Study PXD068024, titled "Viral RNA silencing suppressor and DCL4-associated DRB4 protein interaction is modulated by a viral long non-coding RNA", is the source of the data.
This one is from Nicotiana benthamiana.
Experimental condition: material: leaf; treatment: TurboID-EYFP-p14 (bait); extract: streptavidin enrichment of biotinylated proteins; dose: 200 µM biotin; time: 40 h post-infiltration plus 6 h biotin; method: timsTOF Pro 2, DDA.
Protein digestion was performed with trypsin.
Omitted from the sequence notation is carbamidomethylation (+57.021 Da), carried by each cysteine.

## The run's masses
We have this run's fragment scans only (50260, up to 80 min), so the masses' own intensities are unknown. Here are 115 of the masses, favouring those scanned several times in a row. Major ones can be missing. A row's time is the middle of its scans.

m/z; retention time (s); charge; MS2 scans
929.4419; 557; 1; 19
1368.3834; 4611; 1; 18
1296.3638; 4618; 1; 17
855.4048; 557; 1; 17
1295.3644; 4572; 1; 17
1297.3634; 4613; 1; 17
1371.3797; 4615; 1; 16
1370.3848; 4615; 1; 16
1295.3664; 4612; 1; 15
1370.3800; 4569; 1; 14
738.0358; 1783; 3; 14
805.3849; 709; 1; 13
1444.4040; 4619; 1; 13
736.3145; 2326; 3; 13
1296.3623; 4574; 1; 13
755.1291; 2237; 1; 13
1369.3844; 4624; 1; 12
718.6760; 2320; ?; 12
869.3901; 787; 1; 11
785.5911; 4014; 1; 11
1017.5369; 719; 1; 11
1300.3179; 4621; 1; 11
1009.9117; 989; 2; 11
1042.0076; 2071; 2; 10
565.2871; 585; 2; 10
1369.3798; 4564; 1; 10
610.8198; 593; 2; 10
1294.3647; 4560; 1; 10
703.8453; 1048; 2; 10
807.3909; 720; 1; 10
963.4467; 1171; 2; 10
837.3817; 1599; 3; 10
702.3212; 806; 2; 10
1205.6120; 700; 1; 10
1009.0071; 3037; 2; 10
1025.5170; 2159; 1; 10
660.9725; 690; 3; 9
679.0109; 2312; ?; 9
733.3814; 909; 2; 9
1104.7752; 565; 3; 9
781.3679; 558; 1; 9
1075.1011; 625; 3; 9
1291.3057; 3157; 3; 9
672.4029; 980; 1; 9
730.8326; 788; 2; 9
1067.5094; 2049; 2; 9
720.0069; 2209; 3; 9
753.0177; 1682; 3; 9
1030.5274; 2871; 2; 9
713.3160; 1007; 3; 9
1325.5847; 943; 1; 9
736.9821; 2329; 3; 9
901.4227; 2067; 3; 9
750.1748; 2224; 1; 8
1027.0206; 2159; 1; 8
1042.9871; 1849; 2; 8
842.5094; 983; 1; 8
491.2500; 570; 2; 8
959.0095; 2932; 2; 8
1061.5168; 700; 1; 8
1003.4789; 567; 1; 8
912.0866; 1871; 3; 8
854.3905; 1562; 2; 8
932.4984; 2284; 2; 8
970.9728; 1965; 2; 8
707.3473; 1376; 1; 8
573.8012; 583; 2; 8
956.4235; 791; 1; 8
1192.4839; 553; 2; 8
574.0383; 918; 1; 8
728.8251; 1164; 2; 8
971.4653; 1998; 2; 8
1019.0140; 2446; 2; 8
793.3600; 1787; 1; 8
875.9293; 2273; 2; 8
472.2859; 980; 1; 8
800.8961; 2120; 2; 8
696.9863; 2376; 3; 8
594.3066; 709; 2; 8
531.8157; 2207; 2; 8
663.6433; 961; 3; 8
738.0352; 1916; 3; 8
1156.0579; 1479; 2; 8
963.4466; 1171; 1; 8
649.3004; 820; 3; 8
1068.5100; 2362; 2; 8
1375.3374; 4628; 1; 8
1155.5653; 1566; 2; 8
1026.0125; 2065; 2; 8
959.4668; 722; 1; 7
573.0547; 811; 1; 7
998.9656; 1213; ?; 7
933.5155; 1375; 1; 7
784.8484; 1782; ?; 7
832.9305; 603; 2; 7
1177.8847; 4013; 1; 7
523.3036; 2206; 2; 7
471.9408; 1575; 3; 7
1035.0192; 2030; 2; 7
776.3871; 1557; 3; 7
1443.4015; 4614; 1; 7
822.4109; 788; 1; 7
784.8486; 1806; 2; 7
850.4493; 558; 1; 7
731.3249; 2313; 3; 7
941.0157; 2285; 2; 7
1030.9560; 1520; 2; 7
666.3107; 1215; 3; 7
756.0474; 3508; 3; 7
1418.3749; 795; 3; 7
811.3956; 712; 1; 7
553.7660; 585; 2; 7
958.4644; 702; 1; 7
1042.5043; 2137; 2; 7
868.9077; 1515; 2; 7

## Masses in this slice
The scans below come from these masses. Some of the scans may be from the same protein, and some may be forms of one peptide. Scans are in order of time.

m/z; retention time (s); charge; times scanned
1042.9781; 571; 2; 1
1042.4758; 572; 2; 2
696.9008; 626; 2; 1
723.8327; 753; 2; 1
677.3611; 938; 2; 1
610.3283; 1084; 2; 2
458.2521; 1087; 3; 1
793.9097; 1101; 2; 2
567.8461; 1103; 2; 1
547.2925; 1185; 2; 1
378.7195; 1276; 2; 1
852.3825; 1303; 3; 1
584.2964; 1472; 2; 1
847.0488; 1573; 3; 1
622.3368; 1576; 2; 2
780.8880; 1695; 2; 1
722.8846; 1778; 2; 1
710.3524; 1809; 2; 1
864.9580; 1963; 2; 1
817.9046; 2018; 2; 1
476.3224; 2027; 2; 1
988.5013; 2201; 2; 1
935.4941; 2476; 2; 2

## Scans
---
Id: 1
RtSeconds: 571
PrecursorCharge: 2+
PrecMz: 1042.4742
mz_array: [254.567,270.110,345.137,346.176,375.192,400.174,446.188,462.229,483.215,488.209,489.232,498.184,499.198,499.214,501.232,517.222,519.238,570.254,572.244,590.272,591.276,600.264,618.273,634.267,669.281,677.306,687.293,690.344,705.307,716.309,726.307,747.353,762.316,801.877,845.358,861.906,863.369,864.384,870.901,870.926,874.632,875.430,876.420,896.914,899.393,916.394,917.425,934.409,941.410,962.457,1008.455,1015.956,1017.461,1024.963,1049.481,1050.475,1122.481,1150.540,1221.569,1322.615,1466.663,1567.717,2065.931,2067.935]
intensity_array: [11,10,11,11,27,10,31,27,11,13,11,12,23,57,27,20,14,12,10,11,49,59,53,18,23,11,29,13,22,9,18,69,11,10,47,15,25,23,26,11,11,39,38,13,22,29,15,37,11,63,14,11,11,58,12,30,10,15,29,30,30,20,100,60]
What each peak is:
  375.192 y3
  462.229 y4
  591.276 y5
  690.344 y6
  747.353 y7
  875.430 y9
  962.457 y10
  1049.481 y11
  1150.540 y12
  1221.569 y13
  1322.615 y14
  1466.663 y16
  1567.717 y17
  345.137 b4
  446.188 b5
  517.222 b6
  618.273 b7
  705.307 b8
  762.316 b9
  863.369 b10
  934.409 b11
  1122.481 b13
  861.906 y19-17^2
  896.914 y20-18^2
  499.214 b6-18
  600.264 b7-18
  687.293 b8-18
  845.358 b10-18
  916.394 b11-18
  1017.461 b12-18
  489.232 a6
  677.306 a8
Candidates, best first:
1. DSAATATSGTATSSGAGVESAER, probability 99%

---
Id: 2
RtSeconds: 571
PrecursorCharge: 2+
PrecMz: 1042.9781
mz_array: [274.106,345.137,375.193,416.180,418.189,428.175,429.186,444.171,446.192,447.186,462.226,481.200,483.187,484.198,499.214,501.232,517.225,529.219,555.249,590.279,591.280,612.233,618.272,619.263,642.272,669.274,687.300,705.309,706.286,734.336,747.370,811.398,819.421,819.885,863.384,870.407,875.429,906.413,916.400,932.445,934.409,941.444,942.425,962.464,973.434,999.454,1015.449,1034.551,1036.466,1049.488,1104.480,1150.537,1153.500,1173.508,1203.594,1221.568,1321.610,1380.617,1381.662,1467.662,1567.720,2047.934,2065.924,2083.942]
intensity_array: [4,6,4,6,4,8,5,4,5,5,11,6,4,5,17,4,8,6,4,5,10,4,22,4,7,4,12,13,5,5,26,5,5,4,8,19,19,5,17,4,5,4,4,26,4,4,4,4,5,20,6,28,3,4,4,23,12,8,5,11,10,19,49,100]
What each peak is:
  375.193 y3
  462.226 y4
  591.280 y5
  747.370 y7
  875.429 y9
  962.464 y10
  1049.488 y11
  1150.537 y12
  1221.568 y13
  1567.720 y17
  819.885 y18^2
  870.407 y19^2
  941.444 y21^2
  274.106 b3
  345.137 b4
  446.192 b5
  517.225 b6
  618.272 b7
  705.309 b8
  863.384 b10
  934.409 b11
  932.445 y21-18^2
  428.175 b5-18
  499.214 b6-18
  687.300 b8-18
  916.400 b11-18
  1104.480 b13-18
  590.279 a7
  906.413 a11
  2083.942 p
Candidates, best first:
1. DSAATATSGTATSSGAGVESAER with an M+1 precursor, probability 99%

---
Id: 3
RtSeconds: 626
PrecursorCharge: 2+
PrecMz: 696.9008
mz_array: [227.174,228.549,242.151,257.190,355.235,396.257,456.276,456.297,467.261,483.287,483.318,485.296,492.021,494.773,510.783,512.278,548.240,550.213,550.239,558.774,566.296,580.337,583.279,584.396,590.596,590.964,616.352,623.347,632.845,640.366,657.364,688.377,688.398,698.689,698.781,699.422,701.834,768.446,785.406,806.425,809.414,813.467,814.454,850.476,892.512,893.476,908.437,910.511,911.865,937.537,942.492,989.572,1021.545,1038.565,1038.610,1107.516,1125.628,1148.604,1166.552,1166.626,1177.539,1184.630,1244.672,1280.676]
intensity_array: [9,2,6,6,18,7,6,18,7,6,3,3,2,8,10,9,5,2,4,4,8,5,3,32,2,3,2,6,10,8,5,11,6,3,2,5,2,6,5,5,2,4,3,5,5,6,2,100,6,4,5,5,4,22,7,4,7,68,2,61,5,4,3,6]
What each peak is:
  456.297 y4
  584.396 y5
  699.422 y6
  813.467 y7
  910.511 y8
  1038.565 y9
  1166.626 y10
  640.366 y11^2
  227.174 b2
  355.235 b3
  483.287 b4
  580.337 b5
  809.414 b7
  892.512 y8-18
  893.476 y8-17
  1021.545 y9-17
  510.783 y9-18^2
  1148.604 y10-18
  688.398 p-17^2
  242.151 internal-IQ
  467.261 internal-IQQP
Candidates, best first:
1. IIQQPNDKPALR, probability 99%

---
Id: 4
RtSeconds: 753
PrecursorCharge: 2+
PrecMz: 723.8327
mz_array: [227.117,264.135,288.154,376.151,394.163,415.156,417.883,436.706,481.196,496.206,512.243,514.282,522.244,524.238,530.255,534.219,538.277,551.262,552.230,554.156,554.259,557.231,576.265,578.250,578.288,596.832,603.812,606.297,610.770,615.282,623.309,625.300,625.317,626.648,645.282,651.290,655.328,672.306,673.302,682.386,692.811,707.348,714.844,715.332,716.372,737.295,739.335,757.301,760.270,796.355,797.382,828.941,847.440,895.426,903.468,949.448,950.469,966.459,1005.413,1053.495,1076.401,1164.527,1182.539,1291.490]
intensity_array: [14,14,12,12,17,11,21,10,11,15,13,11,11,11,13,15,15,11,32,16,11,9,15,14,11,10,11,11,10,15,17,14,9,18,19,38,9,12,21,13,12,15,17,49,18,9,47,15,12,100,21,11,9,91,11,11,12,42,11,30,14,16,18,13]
What each peak is: none
Candidates, best first: not identified

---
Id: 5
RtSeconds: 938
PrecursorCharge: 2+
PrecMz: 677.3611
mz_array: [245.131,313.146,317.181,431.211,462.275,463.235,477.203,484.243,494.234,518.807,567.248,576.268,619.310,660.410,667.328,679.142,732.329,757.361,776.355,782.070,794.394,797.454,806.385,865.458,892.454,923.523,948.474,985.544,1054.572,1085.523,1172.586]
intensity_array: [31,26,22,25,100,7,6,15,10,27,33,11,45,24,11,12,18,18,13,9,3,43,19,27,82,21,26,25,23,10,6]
What each peak is:
  462.275 y4
  660.410 y6
  1054.572 y9
  892.454 b8
  619.310 y11-17^2
  776.355 b7-17
  245.131 internal-PF
  494.234 internal-QEHV
Candidates, best first:
1. VAEQEHVVPFAK, probability 90%

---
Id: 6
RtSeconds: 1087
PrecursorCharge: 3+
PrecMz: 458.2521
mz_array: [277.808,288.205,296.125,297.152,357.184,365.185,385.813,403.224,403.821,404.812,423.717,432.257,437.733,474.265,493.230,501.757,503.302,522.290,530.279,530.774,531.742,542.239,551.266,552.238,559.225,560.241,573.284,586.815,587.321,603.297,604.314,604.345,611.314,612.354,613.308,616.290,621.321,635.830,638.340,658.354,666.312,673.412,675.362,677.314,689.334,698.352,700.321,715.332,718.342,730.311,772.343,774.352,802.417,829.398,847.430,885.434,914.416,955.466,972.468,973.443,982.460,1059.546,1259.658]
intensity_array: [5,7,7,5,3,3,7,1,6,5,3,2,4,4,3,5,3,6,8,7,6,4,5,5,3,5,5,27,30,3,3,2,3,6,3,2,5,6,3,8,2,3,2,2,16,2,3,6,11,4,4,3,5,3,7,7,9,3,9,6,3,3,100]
What each peak is:
  288.205 y2
  403.224 y3
  474.265 y4
  718.342 y6
  423.717 y7^2
  501.757 y9^2
  1059.546 y10
  530.279 y10^2
  586.815 y11^2
  1259.658 y12
  700.321 y6-18
  829.398 y7-17
  621.321 y12-18^2
  587.321 y11^2 M+1
Candidates, best first:
1. ISLGGVKDEADIR, probability 99%

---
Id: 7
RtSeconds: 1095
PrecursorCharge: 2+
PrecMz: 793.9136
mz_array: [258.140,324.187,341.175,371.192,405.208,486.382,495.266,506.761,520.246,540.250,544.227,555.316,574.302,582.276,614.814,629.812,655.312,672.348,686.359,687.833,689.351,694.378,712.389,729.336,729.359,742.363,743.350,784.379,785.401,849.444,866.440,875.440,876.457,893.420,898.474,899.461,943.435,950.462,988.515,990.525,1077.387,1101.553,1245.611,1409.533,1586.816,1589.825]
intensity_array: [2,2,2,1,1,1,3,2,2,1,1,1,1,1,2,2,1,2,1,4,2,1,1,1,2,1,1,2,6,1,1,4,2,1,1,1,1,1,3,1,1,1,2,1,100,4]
What each peak is:
  689.351 y5
  875.440 y6
  988.515 y7
  1245.611 y9
  687.833 y10^2
  712.389 b6
  898.474 b7
  258.140 y2-18
  324.187 b3-18
  582.276 b5-17
  694.378 b6-18
  785.401 p-17^2
  1586.816 p
Candidates, best first:
1. LVEQELWQREEK, probability 90%

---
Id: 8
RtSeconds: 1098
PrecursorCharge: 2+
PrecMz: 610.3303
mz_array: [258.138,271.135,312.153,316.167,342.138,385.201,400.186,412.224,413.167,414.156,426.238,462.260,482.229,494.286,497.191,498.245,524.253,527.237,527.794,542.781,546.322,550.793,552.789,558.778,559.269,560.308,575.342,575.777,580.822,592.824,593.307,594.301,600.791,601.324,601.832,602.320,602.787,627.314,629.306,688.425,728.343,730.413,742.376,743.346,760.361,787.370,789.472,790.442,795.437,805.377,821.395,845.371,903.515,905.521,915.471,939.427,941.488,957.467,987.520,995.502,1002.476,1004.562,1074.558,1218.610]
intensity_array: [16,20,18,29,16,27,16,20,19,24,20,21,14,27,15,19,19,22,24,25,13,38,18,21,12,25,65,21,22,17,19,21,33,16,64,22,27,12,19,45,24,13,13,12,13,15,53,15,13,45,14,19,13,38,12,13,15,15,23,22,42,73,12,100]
What each peak is:
  462.260 y4
  575.342 y5
  688.425 y6
  789.472 y7
  903.515 y8
  1004.562 y9
  627.314 b6-18
  601.324 p-18^2
Candidates, best first:
1. TNTNTLIESVK, probability 99%

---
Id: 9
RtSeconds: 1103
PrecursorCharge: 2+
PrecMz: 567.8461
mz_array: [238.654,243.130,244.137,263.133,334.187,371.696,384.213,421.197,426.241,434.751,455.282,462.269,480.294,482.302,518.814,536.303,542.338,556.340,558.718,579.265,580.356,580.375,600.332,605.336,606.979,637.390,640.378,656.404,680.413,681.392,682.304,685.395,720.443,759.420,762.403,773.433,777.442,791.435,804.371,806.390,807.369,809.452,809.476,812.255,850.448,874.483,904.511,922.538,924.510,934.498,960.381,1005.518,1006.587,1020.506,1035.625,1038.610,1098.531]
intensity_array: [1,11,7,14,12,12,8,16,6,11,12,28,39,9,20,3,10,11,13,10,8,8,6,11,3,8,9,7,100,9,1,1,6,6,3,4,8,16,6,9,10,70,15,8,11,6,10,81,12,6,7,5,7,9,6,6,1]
What each peak is:
  480.294 y4
  680.413 y6
  809.452 y7
  922.538 y8
  1035.625 y9
  455.282 b4
  556.340 b5
  791.435 y7-18
  637.390 b6-18
  334.187 internal-PVH
Candidates, best first:
1. VLLETVPVHK, probability 99%

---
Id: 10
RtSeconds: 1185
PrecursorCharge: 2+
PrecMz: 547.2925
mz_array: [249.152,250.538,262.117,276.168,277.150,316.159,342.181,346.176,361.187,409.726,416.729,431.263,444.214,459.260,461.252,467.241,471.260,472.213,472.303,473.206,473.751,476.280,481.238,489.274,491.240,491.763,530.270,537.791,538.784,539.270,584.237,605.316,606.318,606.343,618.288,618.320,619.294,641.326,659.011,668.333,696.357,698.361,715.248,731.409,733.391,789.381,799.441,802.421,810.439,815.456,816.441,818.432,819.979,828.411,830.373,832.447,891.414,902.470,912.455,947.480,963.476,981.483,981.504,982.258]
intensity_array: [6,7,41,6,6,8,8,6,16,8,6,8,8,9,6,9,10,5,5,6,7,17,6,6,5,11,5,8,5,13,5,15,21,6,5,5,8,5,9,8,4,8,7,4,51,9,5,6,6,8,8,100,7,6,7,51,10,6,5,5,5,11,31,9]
What each peak is:
  276.168 y2
  476.280 y4
  605.316 y5
  733.391 y6
  832.447 y7
  416.729 y7^2
  473.751 y8^2
  262.117 b2
  361.187 b3
  618.288 b5
  346.176 y3-17
  459.260 y4-17
  472.213 b4-17
Candidates, best first:
1. FNVQELSTR, probability 90%

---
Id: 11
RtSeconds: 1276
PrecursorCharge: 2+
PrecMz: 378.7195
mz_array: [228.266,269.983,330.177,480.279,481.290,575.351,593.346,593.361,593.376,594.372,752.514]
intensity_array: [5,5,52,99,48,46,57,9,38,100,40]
What each peak is:
  481.290 b5
Candidates, best first:
1. GGRIPEK, probability 30%
2. something else, probability 70%

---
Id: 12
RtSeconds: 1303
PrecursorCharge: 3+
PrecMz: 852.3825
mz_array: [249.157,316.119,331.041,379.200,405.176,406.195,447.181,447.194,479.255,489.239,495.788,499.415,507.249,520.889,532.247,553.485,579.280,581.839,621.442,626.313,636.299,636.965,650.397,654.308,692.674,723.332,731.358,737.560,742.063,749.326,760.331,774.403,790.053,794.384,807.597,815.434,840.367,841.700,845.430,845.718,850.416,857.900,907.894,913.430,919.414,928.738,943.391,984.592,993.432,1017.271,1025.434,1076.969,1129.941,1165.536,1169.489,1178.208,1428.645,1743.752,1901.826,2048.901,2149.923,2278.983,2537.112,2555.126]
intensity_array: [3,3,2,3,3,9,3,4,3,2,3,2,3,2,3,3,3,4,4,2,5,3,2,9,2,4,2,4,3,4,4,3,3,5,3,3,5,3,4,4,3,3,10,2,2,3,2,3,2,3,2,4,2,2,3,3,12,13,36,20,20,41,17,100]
What each peak is:
  774.403 y7
  1428.645 y12
  1743.752 y15
  907.894 y16^2
  1901.826 y17
  2048.901 y18
  2149.923 y19
  2278.983 y20
  760.331 y20^3
  406.195 b3
  507.249 b4
  654.308 b5
  379.200 y7-17^2
  489.239 b4-18
  636.299 b5-18
  723.332 b6-18
  794.384 b7-18
  249.157 a2
  2555.126 p
Candidates, best first:
1. YLETFSAEDAYTM[Oxidation]NEAKEEAAR, probability 90%

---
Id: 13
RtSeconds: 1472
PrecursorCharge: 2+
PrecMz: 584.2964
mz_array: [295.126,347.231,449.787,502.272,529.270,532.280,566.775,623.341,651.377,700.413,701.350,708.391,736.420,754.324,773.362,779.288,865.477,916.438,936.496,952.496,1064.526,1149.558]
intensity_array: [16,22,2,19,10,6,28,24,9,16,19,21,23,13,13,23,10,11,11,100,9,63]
What each peak is:
  347.231 y3
  623.341 y5
  736.420 y6
  865.477 y7
  952.496 y8
  916.438 b8-18
Candidates, best first:
1. SQSELFELSK, probability 99%

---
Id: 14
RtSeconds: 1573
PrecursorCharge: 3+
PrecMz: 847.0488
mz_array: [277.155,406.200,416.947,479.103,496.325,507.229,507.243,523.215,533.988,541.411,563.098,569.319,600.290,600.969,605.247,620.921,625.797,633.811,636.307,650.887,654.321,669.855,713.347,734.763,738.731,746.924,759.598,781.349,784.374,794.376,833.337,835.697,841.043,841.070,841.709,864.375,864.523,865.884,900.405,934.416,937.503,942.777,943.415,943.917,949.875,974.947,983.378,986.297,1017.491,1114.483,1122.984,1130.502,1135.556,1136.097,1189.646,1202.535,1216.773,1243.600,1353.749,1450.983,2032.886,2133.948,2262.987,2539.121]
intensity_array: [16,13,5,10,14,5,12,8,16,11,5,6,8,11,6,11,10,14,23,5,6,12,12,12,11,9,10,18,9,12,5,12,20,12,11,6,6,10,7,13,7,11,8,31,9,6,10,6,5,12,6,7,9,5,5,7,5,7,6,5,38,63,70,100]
Relative to scan 12, the neutral mass is about 16.00 Da lighter. Recurring here: scan 12's b3, b4 and b5. Shifted by that mass: that scan's y18 to 2032.886, y19 to 2133.948, y20 to 2262.987.
What each peak is:
  1017.491 y9
  864.375 y15^2
  943.415 y17^2
  2032.886 y18
  2133.948 y19
  2262.987 y20
  277.155 b2
  406.200 b3
  507.243 b4
  654.321 b5
  934.416 y17-18^2
  1122.984 y20-18^2
  636.307 b5-18
  794.376 b7-18
  841.043 p-18^3
  2539.121 p
Candidates, best first:
1. YLETFSAEDAYTMNEAKEEAAR, probability 90%

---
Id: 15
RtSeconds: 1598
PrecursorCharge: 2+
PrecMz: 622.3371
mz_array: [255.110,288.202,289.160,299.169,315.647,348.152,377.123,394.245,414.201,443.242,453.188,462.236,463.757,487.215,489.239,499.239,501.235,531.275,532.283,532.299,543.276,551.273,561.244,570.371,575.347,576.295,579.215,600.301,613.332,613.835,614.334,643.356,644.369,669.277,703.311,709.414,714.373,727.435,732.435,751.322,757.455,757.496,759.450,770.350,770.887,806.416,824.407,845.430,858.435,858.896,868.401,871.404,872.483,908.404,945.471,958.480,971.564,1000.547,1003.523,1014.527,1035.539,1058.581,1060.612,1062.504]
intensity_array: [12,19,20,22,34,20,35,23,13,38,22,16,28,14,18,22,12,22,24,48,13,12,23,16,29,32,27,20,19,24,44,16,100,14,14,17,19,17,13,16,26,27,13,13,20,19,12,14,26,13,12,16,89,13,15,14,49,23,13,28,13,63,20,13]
What each peak is:
  289.160 y2
  644.369 y5
  757.455 y6
  872.483 y7
  971.564 y8
  1058.581 y9
  487.215 b5
  600.301 b6
  255.110 b3-18
  824.407 b8-18
  613.332 p-18^2
  613.835 p-18^2 M+1
Candidates, best first:
1. GQSVDILEINR, probability 99%

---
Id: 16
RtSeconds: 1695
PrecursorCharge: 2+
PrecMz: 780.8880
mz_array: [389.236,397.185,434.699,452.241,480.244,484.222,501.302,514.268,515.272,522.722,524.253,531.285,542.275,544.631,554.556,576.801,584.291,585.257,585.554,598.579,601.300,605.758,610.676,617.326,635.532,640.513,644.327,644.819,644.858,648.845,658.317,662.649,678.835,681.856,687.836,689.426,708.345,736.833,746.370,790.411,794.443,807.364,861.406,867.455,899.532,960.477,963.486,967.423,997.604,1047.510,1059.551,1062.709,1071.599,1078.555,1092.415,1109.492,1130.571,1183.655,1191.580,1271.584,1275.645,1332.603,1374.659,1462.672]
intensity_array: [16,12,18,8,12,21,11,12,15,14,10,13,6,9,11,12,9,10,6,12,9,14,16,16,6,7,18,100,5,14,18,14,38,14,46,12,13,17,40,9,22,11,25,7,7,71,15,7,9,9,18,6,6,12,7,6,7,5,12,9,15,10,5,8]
What each peak is:
  389.236 y3
  617.326 y5
  746.370 y6
  861.406 y7
  960.477 y8
  1059.551 y9
  644.327 y11^2
  1374.659 y12
  687.836 y12^2
  601.300 b6
  678.835 y12-18^2
  484.222 b5-18
Candidates, best first:
1. VSSPMVVDEPMLEK, probability 99%

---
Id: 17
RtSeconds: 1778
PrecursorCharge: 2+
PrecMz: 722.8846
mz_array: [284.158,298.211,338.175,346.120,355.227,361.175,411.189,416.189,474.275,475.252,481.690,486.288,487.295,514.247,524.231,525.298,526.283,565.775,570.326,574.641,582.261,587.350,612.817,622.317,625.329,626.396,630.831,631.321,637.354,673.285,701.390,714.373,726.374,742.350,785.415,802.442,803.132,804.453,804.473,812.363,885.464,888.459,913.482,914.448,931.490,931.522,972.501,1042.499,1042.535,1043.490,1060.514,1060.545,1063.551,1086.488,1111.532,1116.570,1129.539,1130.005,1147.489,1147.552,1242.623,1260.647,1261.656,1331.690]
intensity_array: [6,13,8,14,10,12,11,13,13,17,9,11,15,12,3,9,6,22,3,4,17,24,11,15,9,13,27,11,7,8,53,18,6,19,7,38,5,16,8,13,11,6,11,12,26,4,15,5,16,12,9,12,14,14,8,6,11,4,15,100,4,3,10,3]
What each peak is:
  474.275 y4
  587.350 y5
  701.390 y6
  802.442 y7
  931.490 y8
  1060.514 y9
  1147.552 y10
  1260.647 y11
  630.831 y11^2
  1331.690 y12
  298.211 b3
  570.326 y5-17
  785.415 y7-17
  913.482 y8-18
  914.448 y8-17
  1042.499 y9-18
  1043.490 y9-17
  1129.539 y10-18
  565.775 y10-17^2
  1242.623 y11-18
  622.317 y11-17^2
  625.329 b6-18
  726.374 b7-18
  714.373 p-17^2
Candidates, best first:
1. LAISEETNLLEGR, probability 99%

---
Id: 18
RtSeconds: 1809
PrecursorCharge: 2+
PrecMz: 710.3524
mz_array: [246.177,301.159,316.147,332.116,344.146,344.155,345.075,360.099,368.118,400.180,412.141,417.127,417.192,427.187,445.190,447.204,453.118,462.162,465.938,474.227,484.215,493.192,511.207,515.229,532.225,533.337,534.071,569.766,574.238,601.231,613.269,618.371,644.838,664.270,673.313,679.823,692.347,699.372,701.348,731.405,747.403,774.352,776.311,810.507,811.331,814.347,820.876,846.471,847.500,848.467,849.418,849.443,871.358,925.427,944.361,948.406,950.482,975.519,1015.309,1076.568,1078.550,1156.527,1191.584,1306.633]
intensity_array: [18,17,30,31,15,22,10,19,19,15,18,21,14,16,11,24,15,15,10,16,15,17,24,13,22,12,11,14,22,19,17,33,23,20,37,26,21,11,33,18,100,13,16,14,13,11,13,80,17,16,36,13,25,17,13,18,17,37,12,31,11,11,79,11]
What each peak is:
  246.177 y2
  618.371 y5
  747.403 y6
  846.471 y7
  975.519 y8
  1076.568 y9
  1191.584 y10
  1306.633 y11
  344.146 b3
  445.190 b4
  574.238 b5
  673.313 b6
  427.187 b4-18
  871.358 b8-18
  1156.527 b10-18
  316.147 a3
  701.348 p-18^2
Candidates, best first:
1. IDDTEVESWVVK, probability 99%

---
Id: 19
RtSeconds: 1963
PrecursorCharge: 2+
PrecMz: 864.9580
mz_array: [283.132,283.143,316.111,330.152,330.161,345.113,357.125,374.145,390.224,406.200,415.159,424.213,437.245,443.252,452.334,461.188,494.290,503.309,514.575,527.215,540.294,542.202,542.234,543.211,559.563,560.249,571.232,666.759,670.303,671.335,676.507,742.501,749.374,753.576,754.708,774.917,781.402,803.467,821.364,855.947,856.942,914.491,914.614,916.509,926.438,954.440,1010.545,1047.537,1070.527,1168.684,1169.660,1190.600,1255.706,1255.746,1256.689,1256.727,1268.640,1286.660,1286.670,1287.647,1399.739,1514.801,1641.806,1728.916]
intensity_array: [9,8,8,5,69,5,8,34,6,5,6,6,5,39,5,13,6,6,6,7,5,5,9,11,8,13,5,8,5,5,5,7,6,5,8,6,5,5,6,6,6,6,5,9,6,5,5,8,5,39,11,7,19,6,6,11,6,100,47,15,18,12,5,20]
What each peak is:
  503.309 y5
  803.467 y8
  1047.537 y10
  1286.660 y13
  1399.739 y14
  330.161 b3
  443.252 b4
  540.294 b5
  926.438 b9
  914.491 y9-18
  1268.640 y13-18
  749.374 y15-17^2
  855.947 p-18^2
  316.111 internal-ADE
Candidates, best first:
1. TIDLPAADEVSNLGVSK, probability 90%

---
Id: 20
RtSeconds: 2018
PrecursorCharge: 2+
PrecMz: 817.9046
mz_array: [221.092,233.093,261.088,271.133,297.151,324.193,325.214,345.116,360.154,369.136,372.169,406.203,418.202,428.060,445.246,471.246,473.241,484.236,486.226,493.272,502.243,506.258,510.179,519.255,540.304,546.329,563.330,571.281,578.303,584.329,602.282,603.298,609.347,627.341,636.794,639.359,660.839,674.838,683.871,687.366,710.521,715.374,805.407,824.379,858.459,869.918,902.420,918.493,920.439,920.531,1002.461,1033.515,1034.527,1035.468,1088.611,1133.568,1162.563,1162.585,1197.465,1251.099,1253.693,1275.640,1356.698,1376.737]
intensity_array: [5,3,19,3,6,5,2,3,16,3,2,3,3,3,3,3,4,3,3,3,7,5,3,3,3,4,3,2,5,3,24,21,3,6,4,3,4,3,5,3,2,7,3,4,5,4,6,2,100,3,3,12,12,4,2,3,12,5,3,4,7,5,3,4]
What each peak is:
  502.243 y4
  603.298 y5
  920.439 y8
  1033.515 y9
  1162.563 y10
  1275.640 y11
  261.088 b2
  360.154 b3
  473.241 b4
  602.282 b5
  715.374 b6
  1133.568 b10
  484.236 y4-18
  902.420 y8-18
  1356.698 y12-18
  233.093 a2
  445.246 a4
  221.092 internal-GY
  471.246 internal-EVIE
  1034.527 y9 M+1
Candidates, best first:
1. MEVIELPGYTPEEK, probability 99%

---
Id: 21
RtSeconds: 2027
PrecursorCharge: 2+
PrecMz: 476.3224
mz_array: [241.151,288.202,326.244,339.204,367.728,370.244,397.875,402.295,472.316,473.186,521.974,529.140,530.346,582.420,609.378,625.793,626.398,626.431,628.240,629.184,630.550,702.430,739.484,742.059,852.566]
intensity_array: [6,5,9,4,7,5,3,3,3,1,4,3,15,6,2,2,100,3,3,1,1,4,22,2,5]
What each peak is:
  288.202 y2
  626.398 y6
  739.484 y7
  370.244 y7^2
  852.566 y8
  326.244 b3
  609.378 y6-17
  339.204 internal-LPGA
Candidates, best first:
1. VLLPGAIIR, probability 99%

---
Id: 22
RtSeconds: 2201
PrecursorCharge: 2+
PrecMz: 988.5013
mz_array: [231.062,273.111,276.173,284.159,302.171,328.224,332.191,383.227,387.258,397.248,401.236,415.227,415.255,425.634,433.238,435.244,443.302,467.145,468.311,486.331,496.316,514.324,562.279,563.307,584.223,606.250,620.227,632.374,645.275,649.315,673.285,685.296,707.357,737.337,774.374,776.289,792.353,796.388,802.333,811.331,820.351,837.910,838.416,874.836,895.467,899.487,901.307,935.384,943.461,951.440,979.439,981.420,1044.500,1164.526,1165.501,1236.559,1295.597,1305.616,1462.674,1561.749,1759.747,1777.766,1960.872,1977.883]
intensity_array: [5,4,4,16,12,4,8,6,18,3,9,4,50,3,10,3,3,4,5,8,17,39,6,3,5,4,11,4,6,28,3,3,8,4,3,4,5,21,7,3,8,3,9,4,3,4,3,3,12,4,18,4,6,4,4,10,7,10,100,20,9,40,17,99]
What each peak is:
  707.357 y6
  951.440 y8
  1462.674 y14
  1561.749 y15
  837.910 y16^2
  302.171 b3
  415.255 b4
  514.324 b5
  284.159 b3-18
  397.248 b4-18
  496.316 b5-18
  387.258 a4
  486.331 a5
  328.224 internal-TII
Candidates, best first:
1. STIIVPAGSAQDEGWAAFR, probability 90%
Another precursor seems to contribute: TVGGGDDAFNTFFSETGAGK [z=2] - y4 332.191, y5 433.238, y6 562.279, y7 649.315, y8 796.388, b9 820.351, y10 1044.500, y12 1305.616, y18 1777.766

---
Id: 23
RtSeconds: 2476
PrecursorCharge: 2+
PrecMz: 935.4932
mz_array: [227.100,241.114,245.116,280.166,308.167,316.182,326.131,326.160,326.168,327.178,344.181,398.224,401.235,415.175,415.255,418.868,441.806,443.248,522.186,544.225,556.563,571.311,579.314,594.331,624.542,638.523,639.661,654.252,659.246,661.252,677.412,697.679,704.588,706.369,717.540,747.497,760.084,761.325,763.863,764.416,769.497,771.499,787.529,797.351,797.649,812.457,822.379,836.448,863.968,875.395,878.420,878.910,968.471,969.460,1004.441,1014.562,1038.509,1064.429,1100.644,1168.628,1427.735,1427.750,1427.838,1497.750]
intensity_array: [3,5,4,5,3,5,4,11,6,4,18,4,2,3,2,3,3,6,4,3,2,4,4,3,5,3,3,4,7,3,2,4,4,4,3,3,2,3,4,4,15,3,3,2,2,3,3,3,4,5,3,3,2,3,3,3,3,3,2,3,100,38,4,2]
What each peak is:
  769.497 y7
  1427.735 y13
  863.968 y16^2
  245.116 b2
  344.181 b3
  443.248 b4
  1497.750 b14
  227.100 b2-18
  326.168 b3-18
  968.471 b9-18
  316.182 a3
  415.255 a4
  544.225 internal-PTSEE
Candidates, best first:
1. [Acetyl]-TTVVPTSEEDPVLSVVR, probability 90%

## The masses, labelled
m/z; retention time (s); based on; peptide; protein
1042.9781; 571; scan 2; DSAATATSGTATSSGAGVESAER with an M+1 precursor; Lon protease homolog 2, peroxisomal (A0A1U7VC41)
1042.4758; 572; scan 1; DSAATATSGTATSSGAGVESAER; Lon protease homolog 2, peroxisomal (A0A1U7VC41)
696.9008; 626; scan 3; IIQQPNDKPALR; Eukaryotic translation initiation factor 3 subunit M (A0A1U7Y4G4)
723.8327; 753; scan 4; unlabelled; -
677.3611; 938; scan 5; VAEQEHVVPFAK; Lon protease homolog 2, peroxisomal (A0A1U7VC41)
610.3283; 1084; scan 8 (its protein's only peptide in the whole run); TNTNTLIESVK; rps3 (rests on one peptide)
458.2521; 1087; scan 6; ISLGGVKDEADIR; Lon protease homolog 2, peroxisomal (A0A1U7VC41)
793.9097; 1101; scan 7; LVEQELWQREEK; Lon protease homolog 2, peroxisomal (A0A1U7VC41)
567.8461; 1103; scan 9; VLLETVPVHK; Lon protease homolog 2, peroxisomal (A0A1U7VC41)
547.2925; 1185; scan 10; FNVQELSTR; Lon protease homolog 2, peroxisomal (A0A1U7VC41)
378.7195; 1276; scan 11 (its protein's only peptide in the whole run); GGRIPEK (only a guess); 26S protease regulatory subunit 10B homolog A-like isoform X1 (A0A1U7VJ51), if the peptide is right (rests on one peptide)
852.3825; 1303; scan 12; YLETFSAEDAYTM[Oxidation]NEAKEEAAR; Eukaryotic translation initiation factor 3 subunit M (A0A1U7Y4G4)
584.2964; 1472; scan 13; SQSELFELSK; GRIP and coiled-coil domain-containing protein 2 isoform X1 (A0A1U7X8G6)
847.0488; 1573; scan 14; YLETFSAEDAYTMNEAKEEAAR; Eukaryotic translation initiation factor 3 subunit M (A0A1U7Y4G4)
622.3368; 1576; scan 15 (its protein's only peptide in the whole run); GQSVDILEINR; 1-phosphatidylinositol-3-phosphate 5-kinase (A0A1U7VF24) (rests on one peptide)
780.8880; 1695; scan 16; VSSPMVVDEPMLEK; Lon protease homolog 2, peroxisomal (A0A1U7VC41)
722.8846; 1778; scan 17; LAISEETNLLEGR; Lon protease homolog 2, peroxisomal (A0A1U7VC41)
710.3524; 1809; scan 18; IDDTEVESWVVK; Eukaryotic translation initiation factor 3 subunit M (A0A1U7Y4G4)
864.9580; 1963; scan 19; TIDLPAADEVSNLGVSK; Transcription factor Pur-alpha 1 isoform X1 (A0A1U7XW56)
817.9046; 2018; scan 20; MEVIELPGYTPEEK; Lon protease homolog 2, peroxisomal (A0A1U7VC41)
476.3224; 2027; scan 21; VLLPGAIIR; Lon protease homolog 2, peroxisomal (A0A1U7VC41)
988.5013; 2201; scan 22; STIIVPAGSAQDEGWAAFR; Transcription factor Pur-alpha 1 isoform X1 (A0A1U7XW56)
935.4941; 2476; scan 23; [Acetyl]-TTVVPTSEEDPVLSVVR; Eukaryotic translation initiation factor 3 subunit M (A0A1U7Y4G4)

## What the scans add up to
- Scans 1, 2, 5, 6, 7, 9, 10, 16, 17, 20 and 21: 10 peptides of Lon protease homolog 2, peroxisomal (LOC104217140, A0A1U7VC41, Nicotiana sylvestris). These scans cover residues 20-28, 39-50, 60-82, 142-150, 207-216, 433-445, 539-552, 613-624, 664-677 and 755-767 of its 888 residues.
- Scans 3, 12, 14, 18 and 23: 4 peptides of Eukaryotic translation initiation factor 3 subunit M (LOC104244316, A0A1U7Y4G4, Nicotiana sylvestris). These scans cover residues 2-18, 107-118, 204-225 and 326-337 of its 410 residues.
- Scans 19 and 22: 2 peptides of Transcription factor Pur-alpha 1 isoform X1 (LOC104241900, A0A1U7XW56, Nicotiana sylvestris). These scans cover residues 123-141 and 197-213 of its 289 residues.